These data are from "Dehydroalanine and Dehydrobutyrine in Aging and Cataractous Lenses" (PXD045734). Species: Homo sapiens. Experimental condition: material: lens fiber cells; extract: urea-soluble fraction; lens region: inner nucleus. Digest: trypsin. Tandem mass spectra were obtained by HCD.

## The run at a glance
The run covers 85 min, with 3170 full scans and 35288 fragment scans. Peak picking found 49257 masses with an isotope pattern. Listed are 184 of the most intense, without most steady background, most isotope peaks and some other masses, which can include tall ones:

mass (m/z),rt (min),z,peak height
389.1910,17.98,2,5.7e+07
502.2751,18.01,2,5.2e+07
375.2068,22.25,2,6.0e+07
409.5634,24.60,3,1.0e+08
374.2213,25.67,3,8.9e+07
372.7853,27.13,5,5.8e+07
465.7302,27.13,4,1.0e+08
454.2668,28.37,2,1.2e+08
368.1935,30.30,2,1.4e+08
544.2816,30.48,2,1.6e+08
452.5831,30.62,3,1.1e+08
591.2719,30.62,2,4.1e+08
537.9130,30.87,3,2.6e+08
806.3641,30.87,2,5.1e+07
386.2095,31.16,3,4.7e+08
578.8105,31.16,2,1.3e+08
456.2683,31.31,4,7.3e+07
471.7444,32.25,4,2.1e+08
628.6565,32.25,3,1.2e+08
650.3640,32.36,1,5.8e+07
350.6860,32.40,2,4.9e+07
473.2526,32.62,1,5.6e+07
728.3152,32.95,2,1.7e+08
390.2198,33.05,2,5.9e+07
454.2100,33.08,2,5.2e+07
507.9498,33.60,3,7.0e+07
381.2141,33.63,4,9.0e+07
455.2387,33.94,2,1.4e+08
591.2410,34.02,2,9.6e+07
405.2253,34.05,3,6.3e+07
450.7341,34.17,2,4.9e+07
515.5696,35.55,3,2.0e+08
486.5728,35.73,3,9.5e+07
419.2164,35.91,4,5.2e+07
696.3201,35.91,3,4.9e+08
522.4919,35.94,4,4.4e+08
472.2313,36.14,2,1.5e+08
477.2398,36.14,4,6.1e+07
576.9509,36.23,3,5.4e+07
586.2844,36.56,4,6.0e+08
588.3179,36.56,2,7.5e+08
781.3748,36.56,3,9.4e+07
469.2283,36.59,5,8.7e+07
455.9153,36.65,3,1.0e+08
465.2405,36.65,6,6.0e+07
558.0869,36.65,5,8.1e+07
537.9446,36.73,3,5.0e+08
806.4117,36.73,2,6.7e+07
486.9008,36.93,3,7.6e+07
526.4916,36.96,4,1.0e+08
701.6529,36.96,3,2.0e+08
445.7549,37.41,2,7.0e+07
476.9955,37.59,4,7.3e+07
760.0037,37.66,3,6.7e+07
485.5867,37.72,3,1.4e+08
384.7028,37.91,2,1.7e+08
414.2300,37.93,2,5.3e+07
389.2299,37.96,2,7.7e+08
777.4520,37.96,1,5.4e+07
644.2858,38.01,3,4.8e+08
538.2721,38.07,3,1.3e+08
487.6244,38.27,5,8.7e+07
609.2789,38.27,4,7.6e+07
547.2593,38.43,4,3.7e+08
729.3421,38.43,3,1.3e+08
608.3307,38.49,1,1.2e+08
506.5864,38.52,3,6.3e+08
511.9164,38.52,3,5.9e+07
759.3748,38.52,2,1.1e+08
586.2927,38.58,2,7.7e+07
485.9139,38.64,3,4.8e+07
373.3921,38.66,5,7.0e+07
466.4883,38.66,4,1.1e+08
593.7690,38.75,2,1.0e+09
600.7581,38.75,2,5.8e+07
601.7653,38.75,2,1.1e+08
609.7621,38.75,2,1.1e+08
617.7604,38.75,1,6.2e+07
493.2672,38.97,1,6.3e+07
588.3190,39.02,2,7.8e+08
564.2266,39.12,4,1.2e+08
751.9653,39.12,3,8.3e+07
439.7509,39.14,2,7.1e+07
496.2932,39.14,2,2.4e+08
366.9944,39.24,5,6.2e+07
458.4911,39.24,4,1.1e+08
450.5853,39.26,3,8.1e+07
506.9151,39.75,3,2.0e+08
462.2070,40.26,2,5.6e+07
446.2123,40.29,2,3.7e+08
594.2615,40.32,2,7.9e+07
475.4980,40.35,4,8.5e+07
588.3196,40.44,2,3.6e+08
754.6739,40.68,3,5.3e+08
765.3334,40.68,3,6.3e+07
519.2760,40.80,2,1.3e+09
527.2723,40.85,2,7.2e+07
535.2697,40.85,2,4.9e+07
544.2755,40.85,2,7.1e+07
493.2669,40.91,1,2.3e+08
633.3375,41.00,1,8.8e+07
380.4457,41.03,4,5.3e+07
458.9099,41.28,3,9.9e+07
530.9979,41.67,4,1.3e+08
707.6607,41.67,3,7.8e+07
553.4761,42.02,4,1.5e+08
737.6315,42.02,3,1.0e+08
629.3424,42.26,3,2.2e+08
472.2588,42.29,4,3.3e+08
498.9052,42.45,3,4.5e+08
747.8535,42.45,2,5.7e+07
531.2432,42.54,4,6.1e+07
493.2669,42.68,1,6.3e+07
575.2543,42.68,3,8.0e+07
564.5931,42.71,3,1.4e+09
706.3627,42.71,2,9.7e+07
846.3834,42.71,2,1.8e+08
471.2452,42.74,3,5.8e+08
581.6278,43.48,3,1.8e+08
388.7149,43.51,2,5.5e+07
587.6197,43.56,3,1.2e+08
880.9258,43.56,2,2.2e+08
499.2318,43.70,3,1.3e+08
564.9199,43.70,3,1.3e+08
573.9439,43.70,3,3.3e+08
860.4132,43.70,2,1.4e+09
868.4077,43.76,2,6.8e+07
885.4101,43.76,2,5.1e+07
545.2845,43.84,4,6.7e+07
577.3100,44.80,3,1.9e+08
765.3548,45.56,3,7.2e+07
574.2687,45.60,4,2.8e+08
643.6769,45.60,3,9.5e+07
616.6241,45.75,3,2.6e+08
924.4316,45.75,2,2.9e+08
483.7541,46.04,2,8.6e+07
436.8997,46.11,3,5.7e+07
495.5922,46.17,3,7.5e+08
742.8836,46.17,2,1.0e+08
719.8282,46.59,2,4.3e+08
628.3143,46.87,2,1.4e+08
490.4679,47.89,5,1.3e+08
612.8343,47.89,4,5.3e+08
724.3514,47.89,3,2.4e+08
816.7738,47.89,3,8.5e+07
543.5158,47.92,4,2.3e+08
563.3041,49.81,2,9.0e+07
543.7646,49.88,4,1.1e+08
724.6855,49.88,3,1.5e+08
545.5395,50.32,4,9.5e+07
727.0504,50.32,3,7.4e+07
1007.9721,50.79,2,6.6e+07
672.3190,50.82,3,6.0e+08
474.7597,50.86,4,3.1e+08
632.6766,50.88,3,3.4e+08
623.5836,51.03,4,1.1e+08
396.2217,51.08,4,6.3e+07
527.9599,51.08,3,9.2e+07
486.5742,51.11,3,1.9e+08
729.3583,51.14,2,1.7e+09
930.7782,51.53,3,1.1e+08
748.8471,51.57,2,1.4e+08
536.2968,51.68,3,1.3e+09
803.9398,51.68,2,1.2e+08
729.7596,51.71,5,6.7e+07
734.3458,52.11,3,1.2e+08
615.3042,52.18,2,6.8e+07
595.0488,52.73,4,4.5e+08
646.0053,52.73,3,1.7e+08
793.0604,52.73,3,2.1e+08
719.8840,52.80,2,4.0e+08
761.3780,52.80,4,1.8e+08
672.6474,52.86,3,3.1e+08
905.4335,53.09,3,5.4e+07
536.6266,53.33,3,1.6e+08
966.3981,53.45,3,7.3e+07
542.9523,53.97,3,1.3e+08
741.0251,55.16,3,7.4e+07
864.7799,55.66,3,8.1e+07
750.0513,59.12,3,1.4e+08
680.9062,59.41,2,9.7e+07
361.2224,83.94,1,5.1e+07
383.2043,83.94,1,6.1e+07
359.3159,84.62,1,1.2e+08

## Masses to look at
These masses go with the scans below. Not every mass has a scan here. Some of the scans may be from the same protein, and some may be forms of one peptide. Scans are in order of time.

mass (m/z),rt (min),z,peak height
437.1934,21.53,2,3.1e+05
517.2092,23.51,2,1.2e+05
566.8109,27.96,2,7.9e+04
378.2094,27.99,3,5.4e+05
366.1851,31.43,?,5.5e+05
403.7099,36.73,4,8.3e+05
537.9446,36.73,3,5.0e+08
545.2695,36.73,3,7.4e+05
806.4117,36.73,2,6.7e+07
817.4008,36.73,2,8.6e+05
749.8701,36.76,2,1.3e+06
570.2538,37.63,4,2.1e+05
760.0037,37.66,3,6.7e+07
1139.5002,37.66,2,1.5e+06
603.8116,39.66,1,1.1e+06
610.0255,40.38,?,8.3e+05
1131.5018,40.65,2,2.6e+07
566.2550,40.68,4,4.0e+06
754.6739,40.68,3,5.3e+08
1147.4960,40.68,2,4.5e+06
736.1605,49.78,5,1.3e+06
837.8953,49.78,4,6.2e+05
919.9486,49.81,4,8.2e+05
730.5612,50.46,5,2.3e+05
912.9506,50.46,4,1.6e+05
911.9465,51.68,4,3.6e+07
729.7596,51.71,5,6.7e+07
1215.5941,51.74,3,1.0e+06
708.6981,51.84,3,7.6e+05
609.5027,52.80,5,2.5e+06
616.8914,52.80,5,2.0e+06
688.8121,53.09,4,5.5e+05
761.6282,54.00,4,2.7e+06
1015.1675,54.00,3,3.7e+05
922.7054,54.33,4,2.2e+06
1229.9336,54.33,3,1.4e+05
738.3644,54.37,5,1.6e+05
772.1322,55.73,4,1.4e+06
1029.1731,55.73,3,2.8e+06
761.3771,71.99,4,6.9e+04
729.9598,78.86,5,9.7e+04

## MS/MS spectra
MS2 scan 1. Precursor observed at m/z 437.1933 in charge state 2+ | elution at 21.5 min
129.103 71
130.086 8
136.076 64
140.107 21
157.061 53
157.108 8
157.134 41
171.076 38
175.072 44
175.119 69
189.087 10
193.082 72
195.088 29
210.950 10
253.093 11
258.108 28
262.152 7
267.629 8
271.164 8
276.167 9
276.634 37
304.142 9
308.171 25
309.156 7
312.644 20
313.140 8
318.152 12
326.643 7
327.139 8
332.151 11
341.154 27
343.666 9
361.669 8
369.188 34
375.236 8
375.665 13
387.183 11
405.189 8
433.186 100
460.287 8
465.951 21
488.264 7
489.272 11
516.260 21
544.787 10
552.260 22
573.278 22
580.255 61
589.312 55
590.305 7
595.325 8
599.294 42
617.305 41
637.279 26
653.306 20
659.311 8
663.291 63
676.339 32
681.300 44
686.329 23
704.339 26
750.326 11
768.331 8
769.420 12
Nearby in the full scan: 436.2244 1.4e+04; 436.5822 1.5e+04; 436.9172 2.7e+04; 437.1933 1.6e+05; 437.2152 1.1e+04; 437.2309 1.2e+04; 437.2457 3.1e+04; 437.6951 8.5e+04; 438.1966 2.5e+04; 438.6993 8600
Sequence: RM(+15.99)EFTSS
Confidence in the match: 98%
Assigned peaks: 193.082 y2, 304.142 b2, 433.186 b3, 580.255 b4, 681.300 b5, 341.154 b5(2+), 768.331 b6, 175.072 y2-H2O, 369.188 b3-CH4SO, 516.260 b4-CH4SO, 617.305 b5-CH4SO, 663.291 b5-H2O, 332.151 b5-H2O(2+), 704.339 b6-CH4SO, 750.326 b6-H2O, 375.665 b6-H2O(2+), 405.189 a3, 552.260 a4, 653.306 a5

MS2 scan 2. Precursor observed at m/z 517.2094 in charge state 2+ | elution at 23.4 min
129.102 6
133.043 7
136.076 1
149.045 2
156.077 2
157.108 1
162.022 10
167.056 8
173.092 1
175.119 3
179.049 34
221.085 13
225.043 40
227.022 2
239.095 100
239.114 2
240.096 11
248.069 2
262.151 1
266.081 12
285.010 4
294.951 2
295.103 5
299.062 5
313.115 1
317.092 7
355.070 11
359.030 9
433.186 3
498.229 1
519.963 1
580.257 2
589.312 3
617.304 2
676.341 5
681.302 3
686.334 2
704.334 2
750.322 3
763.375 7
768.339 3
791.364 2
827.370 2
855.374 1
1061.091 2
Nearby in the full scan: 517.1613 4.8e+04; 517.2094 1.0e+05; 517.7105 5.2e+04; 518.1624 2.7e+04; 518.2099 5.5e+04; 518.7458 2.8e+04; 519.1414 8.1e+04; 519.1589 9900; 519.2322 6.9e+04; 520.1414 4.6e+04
Against scan 1, the neutral mass is about 160.03 Da heavier. Recurring here: scan 1's b3, b4, b5 and b6.
Sequence: RM(+15.99)EFTSSC(+57.02)
Confidence in the match: 99%
Assigned peaks: 179.049 y1, 266.081 y2, 433.186 b3, 580.257 b4, 681.302 b5, 768.339 b6, 855.374 b7, 248.069 y2-H2O, 617.304 b5-CH4SO, 704.334 b6-CH4SO, 750.322 b6-H2O, 827.370 a7, 133.043 immonium C(cam)

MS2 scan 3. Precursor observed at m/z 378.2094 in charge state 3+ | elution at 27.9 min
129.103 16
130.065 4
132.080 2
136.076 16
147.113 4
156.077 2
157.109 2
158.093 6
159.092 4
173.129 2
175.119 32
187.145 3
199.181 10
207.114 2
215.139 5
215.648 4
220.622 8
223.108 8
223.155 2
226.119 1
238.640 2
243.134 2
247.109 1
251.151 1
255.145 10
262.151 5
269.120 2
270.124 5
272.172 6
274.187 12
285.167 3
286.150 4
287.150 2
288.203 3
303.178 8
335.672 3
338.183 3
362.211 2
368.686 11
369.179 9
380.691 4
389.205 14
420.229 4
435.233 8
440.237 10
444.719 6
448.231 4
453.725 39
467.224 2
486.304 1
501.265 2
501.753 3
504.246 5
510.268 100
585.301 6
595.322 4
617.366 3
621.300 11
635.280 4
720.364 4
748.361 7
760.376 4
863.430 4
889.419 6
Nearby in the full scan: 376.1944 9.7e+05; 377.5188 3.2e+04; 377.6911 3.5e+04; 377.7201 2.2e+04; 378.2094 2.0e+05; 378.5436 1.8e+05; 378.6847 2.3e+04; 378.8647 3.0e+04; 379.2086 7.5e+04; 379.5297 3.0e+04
Sequence: ILERGEYPR
Confidence in the match: 99%
Assigned peaks: 175.119 y1, 272.172 y2, 435.233 y3, 621.300 y5, 389.205 y6(2+), 453.725 y7(2+), 510.268 y8(2+), 157.109 y1-H2O, 158.093 y1-NH3, 255.145 y2-NH3, 760.376 y6-NH3, 380.691 y6-NH3(2+), 889.419 y7-NH3, 444.719 y7-H2O(2+), 501.265 y8-H2O(2+), 501.753 y8-NH3(2+), 199.181 a2, 215.139 internal LE-CO, 243.134 internal LE, 286.150 internal ER, 136.076 immonium Y

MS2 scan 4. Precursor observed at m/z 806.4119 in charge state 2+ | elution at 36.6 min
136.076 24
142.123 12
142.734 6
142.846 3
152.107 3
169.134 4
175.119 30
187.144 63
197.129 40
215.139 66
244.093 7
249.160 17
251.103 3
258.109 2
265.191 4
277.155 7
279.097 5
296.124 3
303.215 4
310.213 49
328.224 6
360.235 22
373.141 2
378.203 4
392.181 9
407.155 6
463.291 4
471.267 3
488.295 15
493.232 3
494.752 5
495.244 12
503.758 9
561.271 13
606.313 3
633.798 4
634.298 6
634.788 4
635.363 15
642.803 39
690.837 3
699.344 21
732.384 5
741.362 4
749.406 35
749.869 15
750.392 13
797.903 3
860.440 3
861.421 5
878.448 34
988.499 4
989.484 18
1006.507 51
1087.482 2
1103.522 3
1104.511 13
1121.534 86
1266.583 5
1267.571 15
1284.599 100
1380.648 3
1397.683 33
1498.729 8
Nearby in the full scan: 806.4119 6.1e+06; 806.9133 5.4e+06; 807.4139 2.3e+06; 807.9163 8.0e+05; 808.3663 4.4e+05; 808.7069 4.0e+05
Sequence: ITIYDQENFQGKR
Confidence in the match: 99%
Assigned peaks: 175.119 y1, 303.215 y2, 360.235 y3, 488.295 y4, 635.363 y5, 749.406 y6, 878.448 y7, 1006.507 y8, 503.758 y8(2+), 1121.534 y9, 561.271 y9(2+), 1284.599 y10, 642.803 y10(2+), 1397.683 y11, 699.344 y11(2+), 1498.729 y12, 749.869 y12(2+), 215.139 b2, 328.224 b3, 606.313 b5, 471.267 y4-NH3, 732.384 y6-NH3, 860.440 y7-H2O, 861.421 y7-NH3, 988.499 y8-H2O, 989.484 y8-NH3, 494.752 y8-H2O(2+), 495.244 y8-NH3(2+), 1103.522 y9-H2O, 1104.511 y9-NH3, 1266.583 y10-H2O, 1267.571 y10-NH3, 633.798 y10-H2O(2+), 1380.648 y11-NH3, 690.837 y11-NH3(2+), 741.362 y12-NH3(2+), 197.129 b2-H2O, 310.213 b3-H2O, 187.144 a2, 797.903 p-NH3(2+), 244.093 internal DQ, 249.160 internal IY-CO, 251.103 internal YD-CO, 258.109 internal QE, 277.155 internal IY, 279.097 internal YD, 378.203 internal TIY, 392.181 internal IYD, 407.155 internal YDQ, 493.232 internal TIYD, 136.076 immonium Y

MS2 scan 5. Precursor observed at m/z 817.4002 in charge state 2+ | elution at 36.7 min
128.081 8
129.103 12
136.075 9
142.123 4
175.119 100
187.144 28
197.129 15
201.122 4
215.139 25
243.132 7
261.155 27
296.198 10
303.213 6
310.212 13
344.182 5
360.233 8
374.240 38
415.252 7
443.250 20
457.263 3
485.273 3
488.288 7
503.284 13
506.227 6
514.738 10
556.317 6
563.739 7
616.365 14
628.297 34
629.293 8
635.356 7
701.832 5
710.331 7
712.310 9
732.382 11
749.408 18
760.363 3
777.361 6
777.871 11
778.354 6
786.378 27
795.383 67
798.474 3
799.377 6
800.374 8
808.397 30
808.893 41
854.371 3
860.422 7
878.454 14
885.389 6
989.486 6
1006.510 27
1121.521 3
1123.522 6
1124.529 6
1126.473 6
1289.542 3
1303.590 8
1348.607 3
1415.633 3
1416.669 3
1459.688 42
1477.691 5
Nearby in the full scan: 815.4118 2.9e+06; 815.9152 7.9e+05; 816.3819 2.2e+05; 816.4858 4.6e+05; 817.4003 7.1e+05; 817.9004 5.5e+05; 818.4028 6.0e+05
Against scan 4, this peptide measures about 21.98 Da heavier. Shared peaks include that scan's y1, y2, y3, y4, y5, y6, y7 and y8. Shifted by that mass, divided by the ion's charge: scan 4's b5 to 628.297, y11(2+) to 710.331.
Sequence: ITIYDQENFQGKR with a sodium ion in place of a proton (+21.982 Da) (unlocalised)
Confidence in the match: 90%
Assigned peaks: 175.119 y1, 303.213 y2, 360.233 y3, 488.288 y4, 635.356 y5, 749.408 y6, 878.454 y7, 1006.510 y8, 710.331 y11(2+), 215.139 b2, 628.297 b5, 885.389 b7, 1459.688 b12, 732.382 y6-NH3, 860.422 y7-H2O, 989.486 y8-NH3, 1126.473 y9-NH3, 563.739 y9-NH3(2+), 1289.542 y10-NH3, 701.832 y11-NH3(2+), 197.129 b2-H2O, 310.212 b3-H2O, 187.144 a2, 808.397 p-H2O(2+), 808.893 p-NH3(2+), 136.075 immonium Y

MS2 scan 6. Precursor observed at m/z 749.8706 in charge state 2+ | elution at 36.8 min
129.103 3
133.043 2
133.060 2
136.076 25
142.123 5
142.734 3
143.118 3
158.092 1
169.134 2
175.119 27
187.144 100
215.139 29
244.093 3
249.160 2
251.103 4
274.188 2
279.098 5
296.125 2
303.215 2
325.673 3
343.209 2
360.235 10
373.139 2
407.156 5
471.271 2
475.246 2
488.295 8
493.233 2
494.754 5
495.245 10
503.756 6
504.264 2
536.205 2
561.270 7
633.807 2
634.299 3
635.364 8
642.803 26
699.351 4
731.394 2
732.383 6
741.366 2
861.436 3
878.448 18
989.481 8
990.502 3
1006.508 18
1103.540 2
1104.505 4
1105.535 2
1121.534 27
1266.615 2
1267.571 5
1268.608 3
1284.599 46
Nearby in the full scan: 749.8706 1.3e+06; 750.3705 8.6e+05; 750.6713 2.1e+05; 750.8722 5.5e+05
Compared with scan 4, this peptide measures about 113.08 Da lighter. The two peak together, so the shorter may have broken off the longer in the ion source. The peaks in common include that scan's y7, y8, y8(2+), y9, y9(2+), y10, y10(2+) and y11(2+). Moved by the same mass: scan 4's b3 to 215.139 (b2 here), b5 to 493.233 (b4 here).
Sequence: TIYDQENFQGKR
Confidence in the match: 99%
Assigned peaks: 175.119 y1, 303.215 y2, 360.235 y3, 488.295 y4, 635.364 y5, 878.448 y7, 1006.508 y8, 503.756 y8(2+), 1121.534 y9, 561.270 y9(2+), 1284.599 y10, 642.803 y10(2+), 699.351 y11(2+), 215.139 b2, 493.233 b4, 158.092 y1-NH3, 343.209 y3-NH3, 471.271 y4-NH3, 732.383 y6-NH3, 989.481 y8-NH3, 494.754 y8-H2O(2+), 495.245 y8-NH3(2+), 1104.505 y9-NH3, 1267.571 y10-NH3, 187.144 a2, 244.093 internal DQ, 251.103 internal YD-CO, 279.098 internal YD, 407.156 internal YDQ, 136.076 immonium Y

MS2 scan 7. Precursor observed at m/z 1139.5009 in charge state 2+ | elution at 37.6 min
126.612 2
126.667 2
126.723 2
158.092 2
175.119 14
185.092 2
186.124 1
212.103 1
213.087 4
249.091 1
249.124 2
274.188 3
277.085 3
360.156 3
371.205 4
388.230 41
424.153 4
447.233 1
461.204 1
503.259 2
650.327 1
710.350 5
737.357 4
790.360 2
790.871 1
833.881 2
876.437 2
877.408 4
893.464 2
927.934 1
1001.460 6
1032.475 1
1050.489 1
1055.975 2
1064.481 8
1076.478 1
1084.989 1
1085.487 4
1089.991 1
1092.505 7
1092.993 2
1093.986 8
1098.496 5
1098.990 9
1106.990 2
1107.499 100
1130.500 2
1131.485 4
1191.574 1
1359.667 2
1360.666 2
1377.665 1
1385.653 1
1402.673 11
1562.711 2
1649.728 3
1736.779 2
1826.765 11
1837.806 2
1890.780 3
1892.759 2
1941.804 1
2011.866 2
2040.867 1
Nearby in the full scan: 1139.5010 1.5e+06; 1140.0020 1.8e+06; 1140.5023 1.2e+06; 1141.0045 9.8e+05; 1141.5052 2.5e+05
Sequence: M(+15.99)EFTSSC(+57.02)PNVSERSFDNVR
Confidence in the match: 99%
Assigned peaks: 175.119 y1, 274.188 y2, 388.230 y3, 503.259 y4, 650.327 y5, 737.357 y6, 893.464 y7, 710.350 y12(2+), 790.360 y13(2+), 833.881 y14(2+), 877.408 y15(2+), 927.934 y16(2+), 1001.460 y17(2+), 277.085 b2, 424.153 b3, 1890.780 b16, 158.092 y1-NH3, 371.205 y3-NH3, 876.437 y7-NH3, 1092.505 y9-NH3, 1191.574 y10-NH3, 1402.673 y12-NH3, 1562.711 y13-NH3, 1649.728 y14-NH3, 1736.779 y15-NH3, 1837.806 y16-NH3, 213.087 b2-CH4SO, 360.156 b3-CH4SO, 461.204 b4-CH4SO, 1826.765 b16-CH4SO, 249.091 a2, 1107.499 p-CH4SO(2+), 1130.500 p-H2O(2+), 212.103 internal PN, 249.124 internal FT

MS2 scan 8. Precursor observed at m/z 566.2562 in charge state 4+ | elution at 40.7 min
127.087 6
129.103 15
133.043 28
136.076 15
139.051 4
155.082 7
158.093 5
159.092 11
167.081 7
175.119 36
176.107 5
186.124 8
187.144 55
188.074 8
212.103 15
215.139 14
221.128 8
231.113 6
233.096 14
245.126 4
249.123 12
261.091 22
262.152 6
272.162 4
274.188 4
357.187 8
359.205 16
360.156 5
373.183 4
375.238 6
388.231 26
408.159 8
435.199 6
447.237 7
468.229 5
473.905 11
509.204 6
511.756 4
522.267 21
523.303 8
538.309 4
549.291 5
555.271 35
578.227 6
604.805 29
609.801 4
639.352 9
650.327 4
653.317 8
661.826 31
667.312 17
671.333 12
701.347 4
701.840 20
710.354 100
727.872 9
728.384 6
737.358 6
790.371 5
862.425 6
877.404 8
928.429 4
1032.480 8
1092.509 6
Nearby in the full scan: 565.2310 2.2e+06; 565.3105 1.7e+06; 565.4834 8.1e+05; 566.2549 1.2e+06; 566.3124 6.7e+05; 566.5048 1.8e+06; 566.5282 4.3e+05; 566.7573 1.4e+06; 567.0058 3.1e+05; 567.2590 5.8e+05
Against scan 7, the neutral mass is about 15.99 Da lighter. Recurring here: that scan's y1, y2, y3, y5, y6, y12(2+), y13(2+) and y15(2+). Moved by the same mass: scan 7's b2 to 261.091, b3 to 408.159.
Sequence: MEFTSSC(+57.02)PNVSERSFDNVR
Confidence in the match: 99%
Assigned peaks: 175.119 y1, 274.188 y2, 388.231 y3, 650.327 y5, 737.358 y6, 447.237 y7(2+), 511.756 y8(2+), 555.271 y9(2+), 604.805 y10(2+), 661.826 y11(2+), 710.354 y12(2+), 473.905 y12(3+), 790.371 y13(2+), 877.404 y15(2+), 261.091 b2, 408.159 b3, 509.204 b4, 158.093 y1-NH3, 1092.509 y9-NH3, 653.317 y11-NH3(2+), 701.347 y12-H2O(2+), 701.840 y12-NH3(2+), 578.227 b5-H2O, 233.096 a2, 212.103 internal PN, 221.128 internal FT-CO, 231.113 internal FT-H2O, 249.123 internal FT, 373.183 internal SER, 133.043 immonium C(cam)

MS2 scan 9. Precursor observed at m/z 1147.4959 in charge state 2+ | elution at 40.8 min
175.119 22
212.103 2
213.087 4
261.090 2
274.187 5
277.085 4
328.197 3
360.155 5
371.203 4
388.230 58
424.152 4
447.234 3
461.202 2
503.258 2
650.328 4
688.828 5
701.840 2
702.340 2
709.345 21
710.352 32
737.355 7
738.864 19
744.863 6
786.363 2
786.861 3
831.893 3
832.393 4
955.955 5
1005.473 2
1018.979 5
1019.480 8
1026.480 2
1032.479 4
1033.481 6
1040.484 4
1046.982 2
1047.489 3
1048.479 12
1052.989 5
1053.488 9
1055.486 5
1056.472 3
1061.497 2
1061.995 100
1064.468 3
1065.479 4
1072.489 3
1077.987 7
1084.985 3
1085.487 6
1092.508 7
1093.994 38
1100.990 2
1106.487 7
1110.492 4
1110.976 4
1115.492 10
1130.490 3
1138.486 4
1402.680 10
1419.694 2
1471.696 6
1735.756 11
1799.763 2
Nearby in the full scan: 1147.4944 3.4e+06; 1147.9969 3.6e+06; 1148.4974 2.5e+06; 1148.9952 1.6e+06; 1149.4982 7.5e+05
Sequence: unassigned

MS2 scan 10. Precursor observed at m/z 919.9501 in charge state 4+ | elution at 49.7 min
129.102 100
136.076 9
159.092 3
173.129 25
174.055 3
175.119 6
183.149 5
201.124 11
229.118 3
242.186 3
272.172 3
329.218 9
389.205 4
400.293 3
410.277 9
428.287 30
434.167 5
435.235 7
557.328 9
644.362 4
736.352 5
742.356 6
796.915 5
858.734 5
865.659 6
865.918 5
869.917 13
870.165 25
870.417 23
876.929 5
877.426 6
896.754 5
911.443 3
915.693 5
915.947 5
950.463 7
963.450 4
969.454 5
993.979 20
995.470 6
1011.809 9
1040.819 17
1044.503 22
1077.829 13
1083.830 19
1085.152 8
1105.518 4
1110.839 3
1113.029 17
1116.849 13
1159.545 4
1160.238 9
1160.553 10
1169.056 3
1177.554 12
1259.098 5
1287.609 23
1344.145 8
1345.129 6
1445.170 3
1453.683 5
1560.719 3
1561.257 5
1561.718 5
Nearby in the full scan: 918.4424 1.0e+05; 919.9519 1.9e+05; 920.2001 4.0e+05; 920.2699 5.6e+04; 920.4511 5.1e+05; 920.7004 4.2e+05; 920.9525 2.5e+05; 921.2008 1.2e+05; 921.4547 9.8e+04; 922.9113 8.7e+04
Against scan 3, the neutral mass is about 2544.16 Da heavier. Shared peaks include that scan's y1, y2, y3 and y6(2+).
Sequence: SLKVESGAW(+31.99)IGYEHTSFC(+57.02)GQQFILERGEYPR
Confidence in the match: 85%
Lower-ranked matches: none of these [15%]
Assigned peaks: 175.119 y1, 272.172 y2, 435.235 y3, 389.205 y6(2+), 796.915 y13(2+), 876.929 y14(2+), 950.463 y15(2+), 993.979 y16(2+), 1044.503 y17(2+), 1113.029 y18(2+), 742.356 y18(3+), 1177.554 y19(2+), 858.734 y21(3+), 1344.145 y22(2+), 1011.809 y25(3+), 1560.719 y26(2+), 1040.819 y26(3+), 1083.830 y27(3+), 1116.849 y28(3+), 1159.545 y29(3+), 869.917 y29(4+), 201.124 b2, 329.218 b3, 428.287 b4, 557.328 b5, 644.362 b6, 410.277 b4-H2O, 173.129 a2, 400.293 a4, 915.693 p-NH3(4+), 229.118 internal VE, 242.186 internal LK, 434.167 internal SGAW(+31.99), 136.076 immonium Y, 159.092 immonium W, 870.165 y29(4+) iso1, 870.417 y29(4+) iso2, 877.426 y14(2+) iso1, 915.947 p-NH3(4+) iso1

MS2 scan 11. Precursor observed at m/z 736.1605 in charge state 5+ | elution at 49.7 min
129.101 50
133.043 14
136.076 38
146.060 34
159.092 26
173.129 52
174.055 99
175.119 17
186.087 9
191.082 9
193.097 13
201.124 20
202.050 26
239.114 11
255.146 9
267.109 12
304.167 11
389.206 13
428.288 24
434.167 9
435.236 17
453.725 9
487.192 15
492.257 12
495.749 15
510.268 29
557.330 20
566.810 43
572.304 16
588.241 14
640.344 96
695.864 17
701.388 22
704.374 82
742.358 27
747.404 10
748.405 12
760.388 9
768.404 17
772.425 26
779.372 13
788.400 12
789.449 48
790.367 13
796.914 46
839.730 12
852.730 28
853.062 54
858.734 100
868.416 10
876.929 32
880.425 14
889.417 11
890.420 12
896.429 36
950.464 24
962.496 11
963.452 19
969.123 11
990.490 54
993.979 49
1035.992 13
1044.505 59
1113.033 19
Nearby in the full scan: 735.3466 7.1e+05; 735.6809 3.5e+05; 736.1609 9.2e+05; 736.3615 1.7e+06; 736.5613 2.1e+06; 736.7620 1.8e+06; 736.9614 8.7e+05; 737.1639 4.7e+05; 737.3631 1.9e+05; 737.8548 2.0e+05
The same neutral mass as scan 10, in a different charge state and at about the same time. Shared peaks include that scan's y13(2+), y14(2+), y15(2+), y16(2+), y17(2+), y18(2+), y18(3+) and y21(3+).
Sequence: SLKVESGAW(+31.99)IGYEHTSFC(+57.02)GQQFILERGEYPR
Confidence in the match: 90%
Assigned peaks: 175.119 y1, 435.236 y3, 389.206 y6(2+), 453.725 y7(2+), 510.268 y8(2+), 566.810 y9(2+), 640.344 y10(2+), 704.374 y11(2+), 768.404 y12(2+), 796.914 y13(2+), 876.929 y14(2+), 950.464 y15(2+), 993.979 y16(2+), 1044.505 y17(2+), 1113.033 y18(2+), 742.358 y18(3+), 839.730 y20(3+), 858.734 y21(3+), 896.429 y22(3+), 969.123 y23(3+), 201.124 b2, 428.288 b4, 557.330 b5, 701.388 b7, 772.425 b8, 990.490 b9, 495.749 b9(2+), 889.417 b16(2+), 255.146 y2-NH3, 695.864 y11-NH3(2+), 788.400 y13-NH3(2+), 868.416 y14-NH3(2+), 1035.992 y17-NH3(2+), 880.425 b16-H2O(2+), 173.129 a2, 962.496 a9, 186.087 internal GQ, 239.114 internal HT, 267.109 internal EH, 434.167 internal SGAW(+31.99), 487.192 internal GYEH, 133.043 immonium C(cam), 136.076 immonium Y, 159.092 immonium W

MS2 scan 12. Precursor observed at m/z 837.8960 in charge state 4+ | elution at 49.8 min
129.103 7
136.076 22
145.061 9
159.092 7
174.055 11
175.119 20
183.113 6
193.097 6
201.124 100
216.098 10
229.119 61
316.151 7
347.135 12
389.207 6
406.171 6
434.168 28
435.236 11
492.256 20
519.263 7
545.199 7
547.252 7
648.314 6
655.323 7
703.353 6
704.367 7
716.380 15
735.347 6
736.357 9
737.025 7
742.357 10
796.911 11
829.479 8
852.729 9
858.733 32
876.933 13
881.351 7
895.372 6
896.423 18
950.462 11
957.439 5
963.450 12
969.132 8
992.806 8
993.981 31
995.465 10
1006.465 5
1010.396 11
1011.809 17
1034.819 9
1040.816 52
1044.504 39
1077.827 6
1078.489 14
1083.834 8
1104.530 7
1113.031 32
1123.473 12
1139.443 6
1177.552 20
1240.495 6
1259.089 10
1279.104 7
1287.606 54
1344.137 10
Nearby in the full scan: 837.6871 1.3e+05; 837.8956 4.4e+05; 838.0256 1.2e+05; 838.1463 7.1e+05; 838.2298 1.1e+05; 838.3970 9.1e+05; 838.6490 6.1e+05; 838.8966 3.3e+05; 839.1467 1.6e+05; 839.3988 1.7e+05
Against scan 11, the neutral mass is about 328.21 Da lighter. The peaks in common include that scan's y15(2+), y16(2+), y17(2+), y18(2+), y18(3+), y21(3+), y22(3+) and y23(3+). Shifted by that mass: scan 11's b5 to 229.119 (b2 here).
Sequence: VESGAW(+31.99)IGYEHTSFC(+57.02)GQQFILERGEYPR
Confidence in the match: 85%
Lower-ranked matches: none of these [15%]
Assigned peaks: 175.119 y1, 435.236 y3, 389.207 y6(2+), 704.367 y11(2+), 796.911 y13(2+), 876.933 y14(2+), 950.462 y15(2+), 993.981 y16(2+), 1044.504 y17(2+), 1113.031 y18(2+), 742.357 y18(3+), 1177.552 y19(2+), 1259.089 y20(2+), 1287.606 y21(2+), 858.733 y21(3+), 1344.137 y22(2+), 896.423 y22(3+), 969.132 y23(3+), 992.806 y24(3+), 1011.809 y25(3+), 1040.816 y26(3+), 1083.834 y27(3+), 229.119 b2, 316.151 b3, 547.252 y4-NH3, 1104.530 y18-NH3(2+), 201.124 a2, 145.061 internal SG, 216.098 internal SGA, 347.135 internal GAW(+31.99), 434.168 internal SGAW(+31.99), 136.076 immonium Y, 159.092 immonium W

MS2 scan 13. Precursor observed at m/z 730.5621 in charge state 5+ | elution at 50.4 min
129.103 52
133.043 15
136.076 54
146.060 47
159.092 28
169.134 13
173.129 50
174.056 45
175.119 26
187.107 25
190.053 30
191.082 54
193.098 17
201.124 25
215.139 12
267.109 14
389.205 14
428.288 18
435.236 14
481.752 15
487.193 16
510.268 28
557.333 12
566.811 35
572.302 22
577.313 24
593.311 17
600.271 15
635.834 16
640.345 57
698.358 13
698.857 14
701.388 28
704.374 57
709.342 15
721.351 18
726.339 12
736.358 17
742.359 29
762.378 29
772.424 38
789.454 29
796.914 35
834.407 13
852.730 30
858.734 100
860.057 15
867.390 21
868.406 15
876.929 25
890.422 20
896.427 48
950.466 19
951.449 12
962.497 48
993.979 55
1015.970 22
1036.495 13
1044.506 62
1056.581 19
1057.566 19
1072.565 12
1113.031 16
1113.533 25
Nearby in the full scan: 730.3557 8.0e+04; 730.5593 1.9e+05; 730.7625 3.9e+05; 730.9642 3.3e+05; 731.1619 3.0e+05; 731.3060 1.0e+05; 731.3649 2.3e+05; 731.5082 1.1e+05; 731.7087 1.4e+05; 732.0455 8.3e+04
Compared with scan 11, the neutral mass is about 27.99 Da lighter. The peaks in common include scan 11's y14(2+), y15(2+), y16(2+), y17(2+), y18(2+), y18(3+), y21(3+) and y22(3+). Moved by the same mass, divided by the ion's charge: scan 11's b9 to 962.497, b9(2+) to 481.752.
Sequence: SLKVESGAW(+3.99)IGYEHTSFC(+57.02)GQQFILERGEYPR
Confidence in the match: 90%
Assigned peaks: 175.119 y1, 435.236 y3, 389.205 y6(2+), 510.268 y8(2+), 640.345 y10(2+), 704.374 y11(2+), 796.914 y13(2+), 876.929 y14(2+), 950.466 y15(2+), 993.979 y16(2+), 1044.506 y17(2+), 1113.031 y18(2+), 742.359 y18(3+), 858.734 y21(3+), 896.427 y22(3+), 201.124 b2, 428.288 b4, 557.333 b5, 701.388 b7, 772.424 b8, 962.497 b9, 481.752 b9(2+), 566.811 b11(2+), 1057.566 b10-H2O, 173.129 a2, 267.109 internal EH, 487.193 internal GYEH, 133.043 immonium C(cam), 136.076 immonium Y, 159.092 immonium W, 1113.533 y18(2+) iso1

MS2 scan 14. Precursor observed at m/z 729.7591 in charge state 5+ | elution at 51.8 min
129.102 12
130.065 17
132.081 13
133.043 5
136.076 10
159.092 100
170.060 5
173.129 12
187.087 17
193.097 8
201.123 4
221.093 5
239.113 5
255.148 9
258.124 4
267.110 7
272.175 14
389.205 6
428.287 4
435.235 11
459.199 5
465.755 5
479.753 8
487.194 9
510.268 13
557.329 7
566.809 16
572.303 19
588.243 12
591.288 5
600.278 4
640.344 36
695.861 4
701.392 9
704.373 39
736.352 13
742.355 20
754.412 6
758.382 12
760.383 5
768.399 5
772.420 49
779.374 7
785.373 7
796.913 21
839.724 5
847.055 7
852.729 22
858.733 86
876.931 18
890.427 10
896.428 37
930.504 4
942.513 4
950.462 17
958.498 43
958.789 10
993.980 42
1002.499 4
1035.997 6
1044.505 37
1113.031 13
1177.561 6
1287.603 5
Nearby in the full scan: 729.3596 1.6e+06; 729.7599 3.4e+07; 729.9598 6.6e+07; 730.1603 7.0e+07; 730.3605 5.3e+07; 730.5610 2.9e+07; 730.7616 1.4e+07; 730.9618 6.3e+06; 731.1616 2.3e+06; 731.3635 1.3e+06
Compared with scan 13, the neutral mass is about 4.01 Da lighter. The peaks in common include that scan's y14(2+), y15(2+), y16(2+), y17(2+), y18(2+), y18(3+), y21(3+) and y22(3+). Moved by the same mass, divided by the ion's charge: scan 13's b9 to 958.498, b9(2+) to 479.753.
Sequence: SLKVESGAWIGYEHTSFC(+57.02)GQQFILERGEYPR
Confidence in the match: 99%
Assigned peaks: 272.175 y2, 435.235 y3, 389.205 y6(2+), 510.268 y8(2+), 566.809 y9(2+), 640.344 y10(2+), 704.373 y11(2+), 768.399 y12(2+), 796.913 y13(2+), 876.931 y14(2+), 950.462 y15(2+), 993.980 y16(2+), 1044.505 y17(2+), 1113.031 y18(2+), 742.355 y18(3+), 1177.561 y19(2+), 785.373 y19(3+), 839.724 y20(3+), 1287.603 y21(2+), 858.733 y21(3+), 896.428 y22(3+), 201.123 b2, 428.287 b4, 557.329 b5, 772.420 b8, 958.498 b9, 479.753 b9(2+), 255.148 y2-NH3, 1002.499 y8-NH3, 695.861 y11-NH3(2+), 1035.997 y17-NH3(2+), 754.412 b8-H2O, 173.129 a2, 930.504 a9, 193.097 internal GY-CO, 221.093 internal GY, 239.113 internal HT, 258.124 internal AW, 267.110 internal EH, 487.194 internal GYEH, 133.043 immonium C(cam), 136.076 immonium Y, 159.092 immonium W

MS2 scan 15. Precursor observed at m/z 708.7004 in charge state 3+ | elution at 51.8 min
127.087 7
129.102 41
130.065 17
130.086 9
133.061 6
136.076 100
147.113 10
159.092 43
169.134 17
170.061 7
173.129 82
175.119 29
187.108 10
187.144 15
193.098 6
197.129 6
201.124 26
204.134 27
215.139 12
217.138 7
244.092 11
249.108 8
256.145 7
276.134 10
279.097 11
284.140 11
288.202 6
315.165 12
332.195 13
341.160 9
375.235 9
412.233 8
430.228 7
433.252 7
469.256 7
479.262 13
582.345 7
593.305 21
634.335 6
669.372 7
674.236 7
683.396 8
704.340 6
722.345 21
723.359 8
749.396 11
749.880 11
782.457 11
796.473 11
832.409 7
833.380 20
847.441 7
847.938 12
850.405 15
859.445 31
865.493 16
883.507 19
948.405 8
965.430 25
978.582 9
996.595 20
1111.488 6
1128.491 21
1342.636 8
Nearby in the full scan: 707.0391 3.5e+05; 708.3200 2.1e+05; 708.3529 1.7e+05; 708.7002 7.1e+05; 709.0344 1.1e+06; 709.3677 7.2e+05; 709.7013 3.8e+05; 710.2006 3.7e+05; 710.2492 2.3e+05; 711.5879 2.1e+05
Sequence: SLGPWKITIYDQENFQGK
Confidence in the match: 99%
Assigned peaks: 147.113 y1, 204.134 y2, 332.195 y3, 479.262 y4, 593.305 y5, 722.345 y6, 850.405 y7, 965.430 y8, 1128.491 y9, 1342.636 y11, 201.124 b2, 669.372 b6, 782.457 b7, 883.507 b8, 996.595 b9, 129.102 y1-H2O, 130.086 y1-NH3, 187.108 y2-NH3, 315.165 y3-NH3, 704.340 y6-H2O, 833.380 y7-NH3, 948.405 y8-NH3, 865.493 b8-H2O, 433.252 b8-H2O(2+), 978.582 b9-H2O, 173.129 a2, 187.144 internal IT-CO, 197.129 internal IT-H2O, 215.139 internal IT, 244.092 internal DQ, 256.145 internal PW-CO, 276.134 internal FQ, 279.097 internal YD, 284.140 internal PW, 341.160 internal GPW, 412.233 internal PWK, 469.256 internal GPWK, 136.076 immonium Y, 159.092 immonium W

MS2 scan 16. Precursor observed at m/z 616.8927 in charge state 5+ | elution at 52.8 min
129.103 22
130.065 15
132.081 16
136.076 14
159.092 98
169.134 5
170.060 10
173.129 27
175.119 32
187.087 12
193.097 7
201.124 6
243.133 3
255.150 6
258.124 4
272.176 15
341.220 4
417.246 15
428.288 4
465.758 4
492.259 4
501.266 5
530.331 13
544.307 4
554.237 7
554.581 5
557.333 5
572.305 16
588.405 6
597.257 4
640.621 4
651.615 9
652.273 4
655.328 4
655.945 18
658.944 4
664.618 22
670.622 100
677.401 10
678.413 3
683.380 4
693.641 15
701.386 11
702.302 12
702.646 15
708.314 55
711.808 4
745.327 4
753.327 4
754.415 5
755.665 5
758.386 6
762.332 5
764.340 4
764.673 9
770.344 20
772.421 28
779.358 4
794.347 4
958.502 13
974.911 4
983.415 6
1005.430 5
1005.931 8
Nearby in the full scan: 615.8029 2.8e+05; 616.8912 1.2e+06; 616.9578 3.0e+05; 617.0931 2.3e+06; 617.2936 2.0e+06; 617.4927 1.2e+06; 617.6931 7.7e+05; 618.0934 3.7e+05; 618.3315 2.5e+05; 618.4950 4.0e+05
Sequence: unknown

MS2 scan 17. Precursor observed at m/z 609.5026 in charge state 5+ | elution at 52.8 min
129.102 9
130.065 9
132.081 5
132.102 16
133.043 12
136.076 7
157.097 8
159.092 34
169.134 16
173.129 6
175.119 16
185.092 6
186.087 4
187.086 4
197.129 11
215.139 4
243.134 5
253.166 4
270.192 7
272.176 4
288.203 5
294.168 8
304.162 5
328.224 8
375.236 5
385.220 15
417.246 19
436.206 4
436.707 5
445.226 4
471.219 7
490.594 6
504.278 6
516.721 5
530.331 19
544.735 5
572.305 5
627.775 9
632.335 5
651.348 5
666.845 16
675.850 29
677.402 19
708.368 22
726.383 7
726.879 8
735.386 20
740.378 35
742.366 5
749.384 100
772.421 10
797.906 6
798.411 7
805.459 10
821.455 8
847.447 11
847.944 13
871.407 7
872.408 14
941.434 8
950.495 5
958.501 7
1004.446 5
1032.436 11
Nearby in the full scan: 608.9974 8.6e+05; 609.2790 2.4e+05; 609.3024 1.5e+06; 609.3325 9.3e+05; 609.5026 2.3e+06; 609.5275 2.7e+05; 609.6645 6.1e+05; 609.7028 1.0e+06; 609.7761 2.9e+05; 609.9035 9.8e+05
Sequence: SLKVESGAWIGYEHTSFC(+57.02)GQQFILER picked at isotope +1
Confidence in the match: 80%
Lower-ranked matches: SLKVESGAWIGYEHTSFC(+57.02)GQ(+0.98)QFILER [10%]
Assigned peaks (first sequence): 175.119 y1, 304.162 y2, 417.246 y3, 530.331 y4, 677.402 y5, 805.459 y6, 872.408 y22(3+), 772.421 b8, 958.501 b9, 173.129 a2, 133.043 immonium C(cam), 136.076 immonium Y, 159.092 immonium W

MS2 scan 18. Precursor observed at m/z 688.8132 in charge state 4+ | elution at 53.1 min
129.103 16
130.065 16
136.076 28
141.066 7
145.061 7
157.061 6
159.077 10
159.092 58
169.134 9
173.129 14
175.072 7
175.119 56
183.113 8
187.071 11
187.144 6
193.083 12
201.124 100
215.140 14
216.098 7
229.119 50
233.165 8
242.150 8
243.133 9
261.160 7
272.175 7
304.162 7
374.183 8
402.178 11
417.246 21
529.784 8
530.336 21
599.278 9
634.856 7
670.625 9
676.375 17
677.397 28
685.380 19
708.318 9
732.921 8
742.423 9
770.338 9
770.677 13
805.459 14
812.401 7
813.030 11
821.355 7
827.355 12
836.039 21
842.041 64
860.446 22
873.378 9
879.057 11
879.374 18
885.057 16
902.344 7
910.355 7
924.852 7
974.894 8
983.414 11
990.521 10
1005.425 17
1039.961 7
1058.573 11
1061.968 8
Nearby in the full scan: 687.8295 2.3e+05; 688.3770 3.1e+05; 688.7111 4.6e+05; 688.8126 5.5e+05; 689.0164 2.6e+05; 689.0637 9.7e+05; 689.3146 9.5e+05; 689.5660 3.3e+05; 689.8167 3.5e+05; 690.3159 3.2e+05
Compared with scan 12, the neutral mass is about 596.33 Da lighter. The peaks in common include that scan's b2 and y1. Shifted by that mass, divided by the ion's charge: scan 12's y23(3+) to 770.338 (y18(3+) here), y25(3+) to 813.030 (y20(3+) here), y26(3+) to 842.041 (y21(3+) here), y27(3+) to 885.057 (y22(3+) here).
Sequence: VESGAWIGYEHTSFC(+57.02)GQQFILER, carrying a potassium ion in place of a proton (+37.956 Da) at an undetermined site
Confidence in the match: 90%
Assigned peaks: 175.119 y1, 304.162 y2, 417.246 y3, 530.336 y4, 677.397 y5, 805.459 y6, 990.521 y8, 1005.425 y16(2+), 670.625 y16(3+), 1061.968 y17(2+), 708.318 y17(3+), 770.338 y18(3+), 813.030 y20(3+), 842.041 y21(3+), 885.057 y22(3+), 229.119 b2, 910.355 b16(2+), 201.124 a2, 145.061 internal SG, 215.140 internal LE-CO, 216.098 internal SGA, 233.165 internal FI-CO, 243.133 internal LE, 261.160 internal FI, 402.178 internal SGAW, 136.076 immonium Y, 159.092 immonium W, 770.677 y18(3+) iso1

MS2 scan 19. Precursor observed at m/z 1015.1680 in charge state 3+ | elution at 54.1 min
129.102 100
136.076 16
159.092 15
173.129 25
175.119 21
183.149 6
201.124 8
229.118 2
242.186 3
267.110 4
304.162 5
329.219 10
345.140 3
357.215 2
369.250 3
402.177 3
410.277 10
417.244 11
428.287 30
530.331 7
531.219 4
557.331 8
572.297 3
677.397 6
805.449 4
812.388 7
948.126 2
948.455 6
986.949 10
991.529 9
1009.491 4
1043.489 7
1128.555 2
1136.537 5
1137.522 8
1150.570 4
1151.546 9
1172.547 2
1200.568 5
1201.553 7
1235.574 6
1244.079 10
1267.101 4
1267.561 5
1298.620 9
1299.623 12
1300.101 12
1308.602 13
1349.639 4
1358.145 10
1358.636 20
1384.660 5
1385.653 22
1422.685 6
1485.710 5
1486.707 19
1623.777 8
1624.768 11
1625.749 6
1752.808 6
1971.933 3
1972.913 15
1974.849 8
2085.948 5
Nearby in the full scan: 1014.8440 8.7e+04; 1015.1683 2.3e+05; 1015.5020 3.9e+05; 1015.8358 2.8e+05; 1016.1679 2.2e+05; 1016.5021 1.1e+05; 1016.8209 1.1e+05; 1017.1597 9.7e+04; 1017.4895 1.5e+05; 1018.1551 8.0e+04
Relative to scan 14, the neutral mass is about 601.28 Da lighter. The peaks in common include scan 14's b2, b4 and b5. Shifted by that mass, divided by the ion's charge: scan 14's y18(2+) to 812.388 (y13(2+) here), y21(2+) to 986.949 (y16(2+) here).
Sequence: SLKVESGAWIGYEHTSFC(+57.02)GQ(+0.98)QFILER
Confidence in the match: 85%
Lower-ranked matches: SLKVESGAWIGYEHTSFC(+57.02)GQQ(+0.98)FILER [10%]
Assigned peaks (first sequence): 175.119 y1, 304.162 y2, 417.244 y3, 530.331 y4, 677.397 y5, 805.449 y6, 991.529 y8, 1151.546 y9, 1298.620 y10, 1385.653 y11, 1486.707 y12, 1623.777 y13, 812.388 y13(2+), 1752.808 y14, 1972.913 y16, 986.949 y16(2+), 2085.948 y17, 1043.489 y17(2+), 1136.537 y18(2+), 1200.568 y20(2+), 1244.079 y21(2+), 1308.602 y22(2+), 1358.145 y23(2+), 948.455 y24(3+), 201.124 b2, 329.219 b3, 428.287 b4, 557.331 b5, 1235.574 y21-NH3(2+), 1300.101 y22-NH3(2+), 1349.639 y23-NH3(2+), 410.277 b4-H2O, 173.129 a2, 1009.491 p-NH3(3+), 229.118 internal VE, 242.186 internal LK, 267.110 internal EH, 345.140 internal ESGA, 357.215 internal KVE, 402.177 internal SGAW, 531.219 internal YEHT, 136.076 immonium Y, 159.092 immonium W, 1299.623 y10 iso1, 1358.636 y23(2+) iso1, 1624.768 y13 iso1

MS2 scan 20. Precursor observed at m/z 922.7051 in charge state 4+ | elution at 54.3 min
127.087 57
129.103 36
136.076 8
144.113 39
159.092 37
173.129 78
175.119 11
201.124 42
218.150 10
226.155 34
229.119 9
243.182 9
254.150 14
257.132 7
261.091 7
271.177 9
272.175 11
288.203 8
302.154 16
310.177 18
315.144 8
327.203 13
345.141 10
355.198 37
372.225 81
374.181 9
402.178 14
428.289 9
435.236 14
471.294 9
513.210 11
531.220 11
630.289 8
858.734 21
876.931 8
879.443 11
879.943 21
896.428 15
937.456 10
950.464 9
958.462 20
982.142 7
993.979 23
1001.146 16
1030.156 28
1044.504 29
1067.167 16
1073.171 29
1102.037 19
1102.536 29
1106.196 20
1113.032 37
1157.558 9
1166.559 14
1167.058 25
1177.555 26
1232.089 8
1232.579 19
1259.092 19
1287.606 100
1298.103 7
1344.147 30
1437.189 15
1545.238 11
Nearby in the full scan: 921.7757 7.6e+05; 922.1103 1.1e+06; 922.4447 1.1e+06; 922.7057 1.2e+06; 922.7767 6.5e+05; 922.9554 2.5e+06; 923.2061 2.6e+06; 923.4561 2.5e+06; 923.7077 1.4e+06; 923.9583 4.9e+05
Compared with scan 14, this peptide measures about 43.03 Da heavier. The peaks in common include scan 14's y15(2+), y16(2+), y17(2+), y18(2+), y19(2+), y21(2+), y21(3+) and y22(3+).
Sequence: SLK(+43.01)VESGAWIGYEHTSFC(+57.02)GQQFILERGEYPR
Confidence in the match: 90%
Assigned peaks: 175.119 y1, 272.175 y2, 435.236 y3, 876.931 y14(2+), 950.464 y15(2+), 993.979 y16(2+), 1044.504 y17(2+), 1113.032 y18(2+), 1177.555 y19(2+), 1259.092 y20(2+), 1287.606 y21(2+), 858.734 y21(3+), 1344.147 y22(2+), 896.428 y22(3+), 1437.189 y23(2+), 958.462 y23(3+), 982.142 y24(3+), 1001.146 y25(3+), 1030.156 y26(3+), 1073.171 y27(3+), 1106.196 y28(3+), 201.124 b2, 372.225 b3, 471.294 b4, 302.154 y5-H2O(2+), 355.198 b3-NH3, 173.129 a2, 229.119 internal VE, 243.182 internal K(+43.01)V-CO, 271.177 internal K(+43.01)V, 315.144 internal GAW, 345.141 internal ESGA, 402.178 internal SGAW, 531.220 internal YEHT, 136.076 immonium Y, 159.092 immonium W

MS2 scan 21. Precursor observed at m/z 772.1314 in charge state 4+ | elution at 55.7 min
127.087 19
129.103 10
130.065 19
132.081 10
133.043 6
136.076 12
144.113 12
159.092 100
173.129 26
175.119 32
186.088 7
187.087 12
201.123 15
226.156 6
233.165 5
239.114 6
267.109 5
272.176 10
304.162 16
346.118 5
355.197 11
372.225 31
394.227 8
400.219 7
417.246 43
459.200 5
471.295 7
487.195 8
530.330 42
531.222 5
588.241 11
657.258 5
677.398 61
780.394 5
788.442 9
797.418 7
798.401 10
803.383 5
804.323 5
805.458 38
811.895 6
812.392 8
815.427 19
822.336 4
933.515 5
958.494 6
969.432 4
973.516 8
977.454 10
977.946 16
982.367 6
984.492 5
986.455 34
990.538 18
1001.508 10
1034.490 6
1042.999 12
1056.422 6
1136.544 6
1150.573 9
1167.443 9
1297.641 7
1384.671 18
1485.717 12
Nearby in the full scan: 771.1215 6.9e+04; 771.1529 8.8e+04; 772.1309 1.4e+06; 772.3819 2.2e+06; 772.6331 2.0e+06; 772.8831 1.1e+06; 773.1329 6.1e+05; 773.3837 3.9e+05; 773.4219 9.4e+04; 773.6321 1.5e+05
Against scan 20, the neutral mass is about 602.29 Da lighter. Shared peaks include scan 20's b2, b3, b4 and y1. Shifted by that mass, divided by the ion's charge: scan 20's y18(2+) to 811.895 (y13(2+) here), y21(2+) to 986.455 (y16(2+) here), y22(2+) to 1042.999 (y17(2+) here).
Sequence: SLK(+43.01)VESGAWIGYEHTSFC(+57.02)GQQFILER
Confidence in the match: 85%
Lower-ranked matches: none of these [15%]
Assigned peaks: 175.119 y1, 304.162 y2, 417.246 y3, 530.330 y4, 677.398 y5, 805.458 y6, 933.515 y7, 990.538 y8, 1150.573 y9, 1297.641 y10, 1384.671 y11, 1485.717 y12, 811.895 y13(2+), 986.455 y16(2+), 1042.999 y17(2+), 201.123 b2, 372.225 b3, 471.295 b4, 815.427 b8, 1001.508 b9, 400.219 y3-NH3, 394.227 y6-H2O(2+), 973.516 y8-NH3, 803.383 y13-NH3(2+), 977.454 y16-H2O(2+), 977.946 y16-NH3(2+), 1034.490 y17-NH3(2+), 355.197 b3-NH3, 797.418 b8-H2O, 798.401 b8-NH3, 173.129 a2, 186.088 internal GQ, 239.114 internal HT, 267.109 internal EH, 346.118 internal C(+57.02)GQ, 487.195 internal GYEH, 531.222 internal YEHT, 133.043 immonium C(cam), 136.076 immonium Y, 159.092 immonium W, 812.392 y13(2+) iso1

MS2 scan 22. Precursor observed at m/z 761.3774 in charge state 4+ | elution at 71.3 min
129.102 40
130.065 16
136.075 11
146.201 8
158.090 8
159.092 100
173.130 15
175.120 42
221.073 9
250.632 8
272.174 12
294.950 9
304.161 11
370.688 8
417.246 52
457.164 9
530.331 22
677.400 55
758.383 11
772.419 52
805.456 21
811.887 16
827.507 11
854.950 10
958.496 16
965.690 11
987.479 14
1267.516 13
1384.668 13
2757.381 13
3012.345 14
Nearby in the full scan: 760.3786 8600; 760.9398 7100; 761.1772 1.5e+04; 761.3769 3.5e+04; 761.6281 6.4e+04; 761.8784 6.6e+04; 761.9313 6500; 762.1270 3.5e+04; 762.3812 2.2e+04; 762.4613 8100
Against scan 19, the neutral mass is about 1.00 Da lighter. Recurring here: scan 19's y1, y2, y3, y4, y5 and y6. Moved by the same mass, divided by the ion's charge: scan 19's y11 to 1384.668, y13(2+) to 811.887.
Sequence: SLKVESGAWIGYEHTSFC(+57.02)GQQFILER
Confidence in the match: 90%
Assigned peaks: 175.120 y1, 304.161 y2, 417.246 y3, 530.331 y4, 677.400 y5, 805.456 y6, 1384.668 y11, 811.887 y13(2+), 772.419 b8, 958.496 b9, 158.090 y1-NH3, 173.130 a2, 136.075 immonium Y, 159.092 immonium W

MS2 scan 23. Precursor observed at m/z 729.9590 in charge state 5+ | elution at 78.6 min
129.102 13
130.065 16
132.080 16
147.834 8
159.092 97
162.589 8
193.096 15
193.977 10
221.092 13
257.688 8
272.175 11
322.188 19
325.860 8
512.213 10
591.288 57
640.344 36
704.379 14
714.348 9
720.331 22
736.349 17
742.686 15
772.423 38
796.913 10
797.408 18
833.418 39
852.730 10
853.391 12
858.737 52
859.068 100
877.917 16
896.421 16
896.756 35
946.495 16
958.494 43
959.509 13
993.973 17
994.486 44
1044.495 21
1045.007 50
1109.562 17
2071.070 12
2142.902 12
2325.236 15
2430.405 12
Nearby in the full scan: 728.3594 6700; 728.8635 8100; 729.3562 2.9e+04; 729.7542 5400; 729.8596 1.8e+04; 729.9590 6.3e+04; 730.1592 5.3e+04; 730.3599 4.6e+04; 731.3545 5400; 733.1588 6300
Sequence: SLKVESGAWIGYEHTSFC(+57.02)GQ(+0.98)QFILERGEYPR
Confidence in the match: 45%
Lower-ranked matches: SLKVESGAWIGYEHTSFC(+57.02)GQQFILERGEYPR picked at isotope +1 [35%]; SLKVESGAWIGYEHTSFC(+57.02)GQQ(+0.98)FILERGEYPR [5%]
Assigned peaks (first sequence): 272.175 y2, 640.344 y10(2+), 704.379 y11(2+), 797.408 y13(2+), 994.486 y16(2+), 1045.007 y17(2+), 742.686 y18(3+), 859.068 y21(3+), 896.756 y22(3+), 772.423 b8, 958.494 b9, 193.096 internal GY-CO, 221.092 internal GY, 159.092 immonium W

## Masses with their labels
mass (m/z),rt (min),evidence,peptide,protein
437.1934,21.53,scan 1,RM(+15.99)EFTSS,CRYBA1
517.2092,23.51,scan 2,RM(+15.99)EFTSSC(+57.02),CRYBA1
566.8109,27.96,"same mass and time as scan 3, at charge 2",ILERGEYPR,CRYBA1
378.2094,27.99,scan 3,ILERGEYPR,CRYBA1
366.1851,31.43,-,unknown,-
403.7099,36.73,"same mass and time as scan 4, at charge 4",ITIYDQENFQGKR,CRYBA1
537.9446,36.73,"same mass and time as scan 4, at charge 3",ITIYDQENFQGKR,CRYBA1
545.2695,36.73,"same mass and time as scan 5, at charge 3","ITIYDQENFQGKR, carrying a sodium ion in place of a proton (+21.982 Da) at an undetermined site",CRYBA1
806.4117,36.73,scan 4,ITIYDQENFQGKR,CRYBA1
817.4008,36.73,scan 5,ITIYDQENFQGKR with a sodium ion in place of a proton (+21.982 Da); the site is not settled,CRYBA1
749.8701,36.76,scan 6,TIYDQENFQGKR,CRYBA1
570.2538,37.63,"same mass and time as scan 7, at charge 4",M(+15.99)EFTSSC(+57.02)PNVSERSFDNVR,CRYBA1
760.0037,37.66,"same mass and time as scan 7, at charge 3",M(+15.99)EFTSSC(+57.02)PNVSERSFDNVR,CRYBA1
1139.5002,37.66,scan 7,M(+15.99)EFTSSC(+57.02)PNVSERSFDNVR,CRYBA1
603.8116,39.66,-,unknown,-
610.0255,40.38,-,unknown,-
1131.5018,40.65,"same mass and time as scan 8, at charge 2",MEFTSSC(+57.02)PNVSERSFDNVR,CRYBA1
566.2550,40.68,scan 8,MEFTSSC(+57.02)PNVSERSFDNVR,CRYBA1
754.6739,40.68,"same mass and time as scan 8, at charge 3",MEFTSSC(+57.02)PNVSERSFDNVR,CRYBA1
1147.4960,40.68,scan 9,unknown,-
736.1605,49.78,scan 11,SLKVESGAW(+31.99)IGYEHTSFC(+57.02)GQQFILERGEYPR,CRYBA1
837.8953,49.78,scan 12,VESGAW(+31.99)IGYEHTSFC(+57.02)GQQFILERGEYPR,CRYBA1
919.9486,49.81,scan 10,SLKVESGAW(+31.99)IGYEHTSFC(+57.02)GQQFILERGEYPR,CRYBA1
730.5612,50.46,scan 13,SLKVESGAW(+3.99)IGYEHTSFC(+57.02)GQQFILERGEYPR,CRYBA1
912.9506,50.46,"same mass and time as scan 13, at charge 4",SLKVESGAW(+3.99)IGYEHTSFC(+57.02)GQQFILERGEYPR,CRYBA1
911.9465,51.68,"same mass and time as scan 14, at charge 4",SLKVESGAWIGYEHTSFC(+57.02)GQQFILERGEYPR,CRYBA1
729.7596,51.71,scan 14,SLKVESGAWIGYEHTSFC(+57.02)GQQFILERGEYPR,CRYBA1
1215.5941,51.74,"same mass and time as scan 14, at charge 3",SLKVESGAWIGYEHTSFC(+57.02)GQQFILERGEYPR,CRYBA1
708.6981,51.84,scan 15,SLGPWKITIYDQENFQGK,CRYBA1
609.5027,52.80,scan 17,SLKVESGAWIGYEHTSFC(+57.02)GQQFILER picked at isotope +1 (uncertain),CRYBA1
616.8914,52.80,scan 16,unknown,-
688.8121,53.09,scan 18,VESGAWIGYEHTSFC(+57.02)GQQFILER + a potassium ion in place of a proton (+37.956 Da) (site open),CRYBA1
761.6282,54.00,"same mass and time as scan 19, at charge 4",SLKVESGAWIGYEHTSFC(+57.02)GQ(+0.98)QFILER (site uncertain),CRYBA1
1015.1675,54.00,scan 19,SLKVESGAWIGYEHTSFC(+57.02)GQ(+0.98)QFILER (site uncertain),CRYBA1
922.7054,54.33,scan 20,SLK(+43.01)VESGAWIGYEHTSFC(+57.02)GQQFILERGEYPR,CRYBA1
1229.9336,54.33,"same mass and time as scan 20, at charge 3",SLK(+43.01)VESGAWIGYEHTSFC(+57.02)GQQFILERGEYPR,CRYBA1
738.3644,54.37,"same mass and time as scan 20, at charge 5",SLK(+43.01)VESGAWIGYEHTSFC(+57.02)GQQFILERGEYPR,CRYBA1
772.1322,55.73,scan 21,SLK(+43.01)VESGAWIGYEHTSFC(+57.02)GQQFILER,CRYBA1
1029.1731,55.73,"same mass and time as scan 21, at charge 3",SLK(+43.01)VESGAWIGYEHTSFC(+57.02)GQQFILER,CRYBA1
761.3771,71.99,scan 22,SLKVESGAWIGYEHTSFC(+57.02)GQQFILER,CRYBA1
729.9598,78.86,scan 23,SLKVESGAWIGYEHTSFC(+57.02)GQ(+0.98)QFILERGEYPR (modification uncertain),CRYBA1

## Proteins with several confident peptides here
- Scans 1, 2, 3, 4, 5, 6, 7, 8, 10, 11, 12, 13, 14, 15, 17, 18, 19, 20, 21, 22 and 23: 11 peptides of Beta-crystallin A3 (CRYBA1, P05813). These scans cover residues 27-95 of its 215 residues.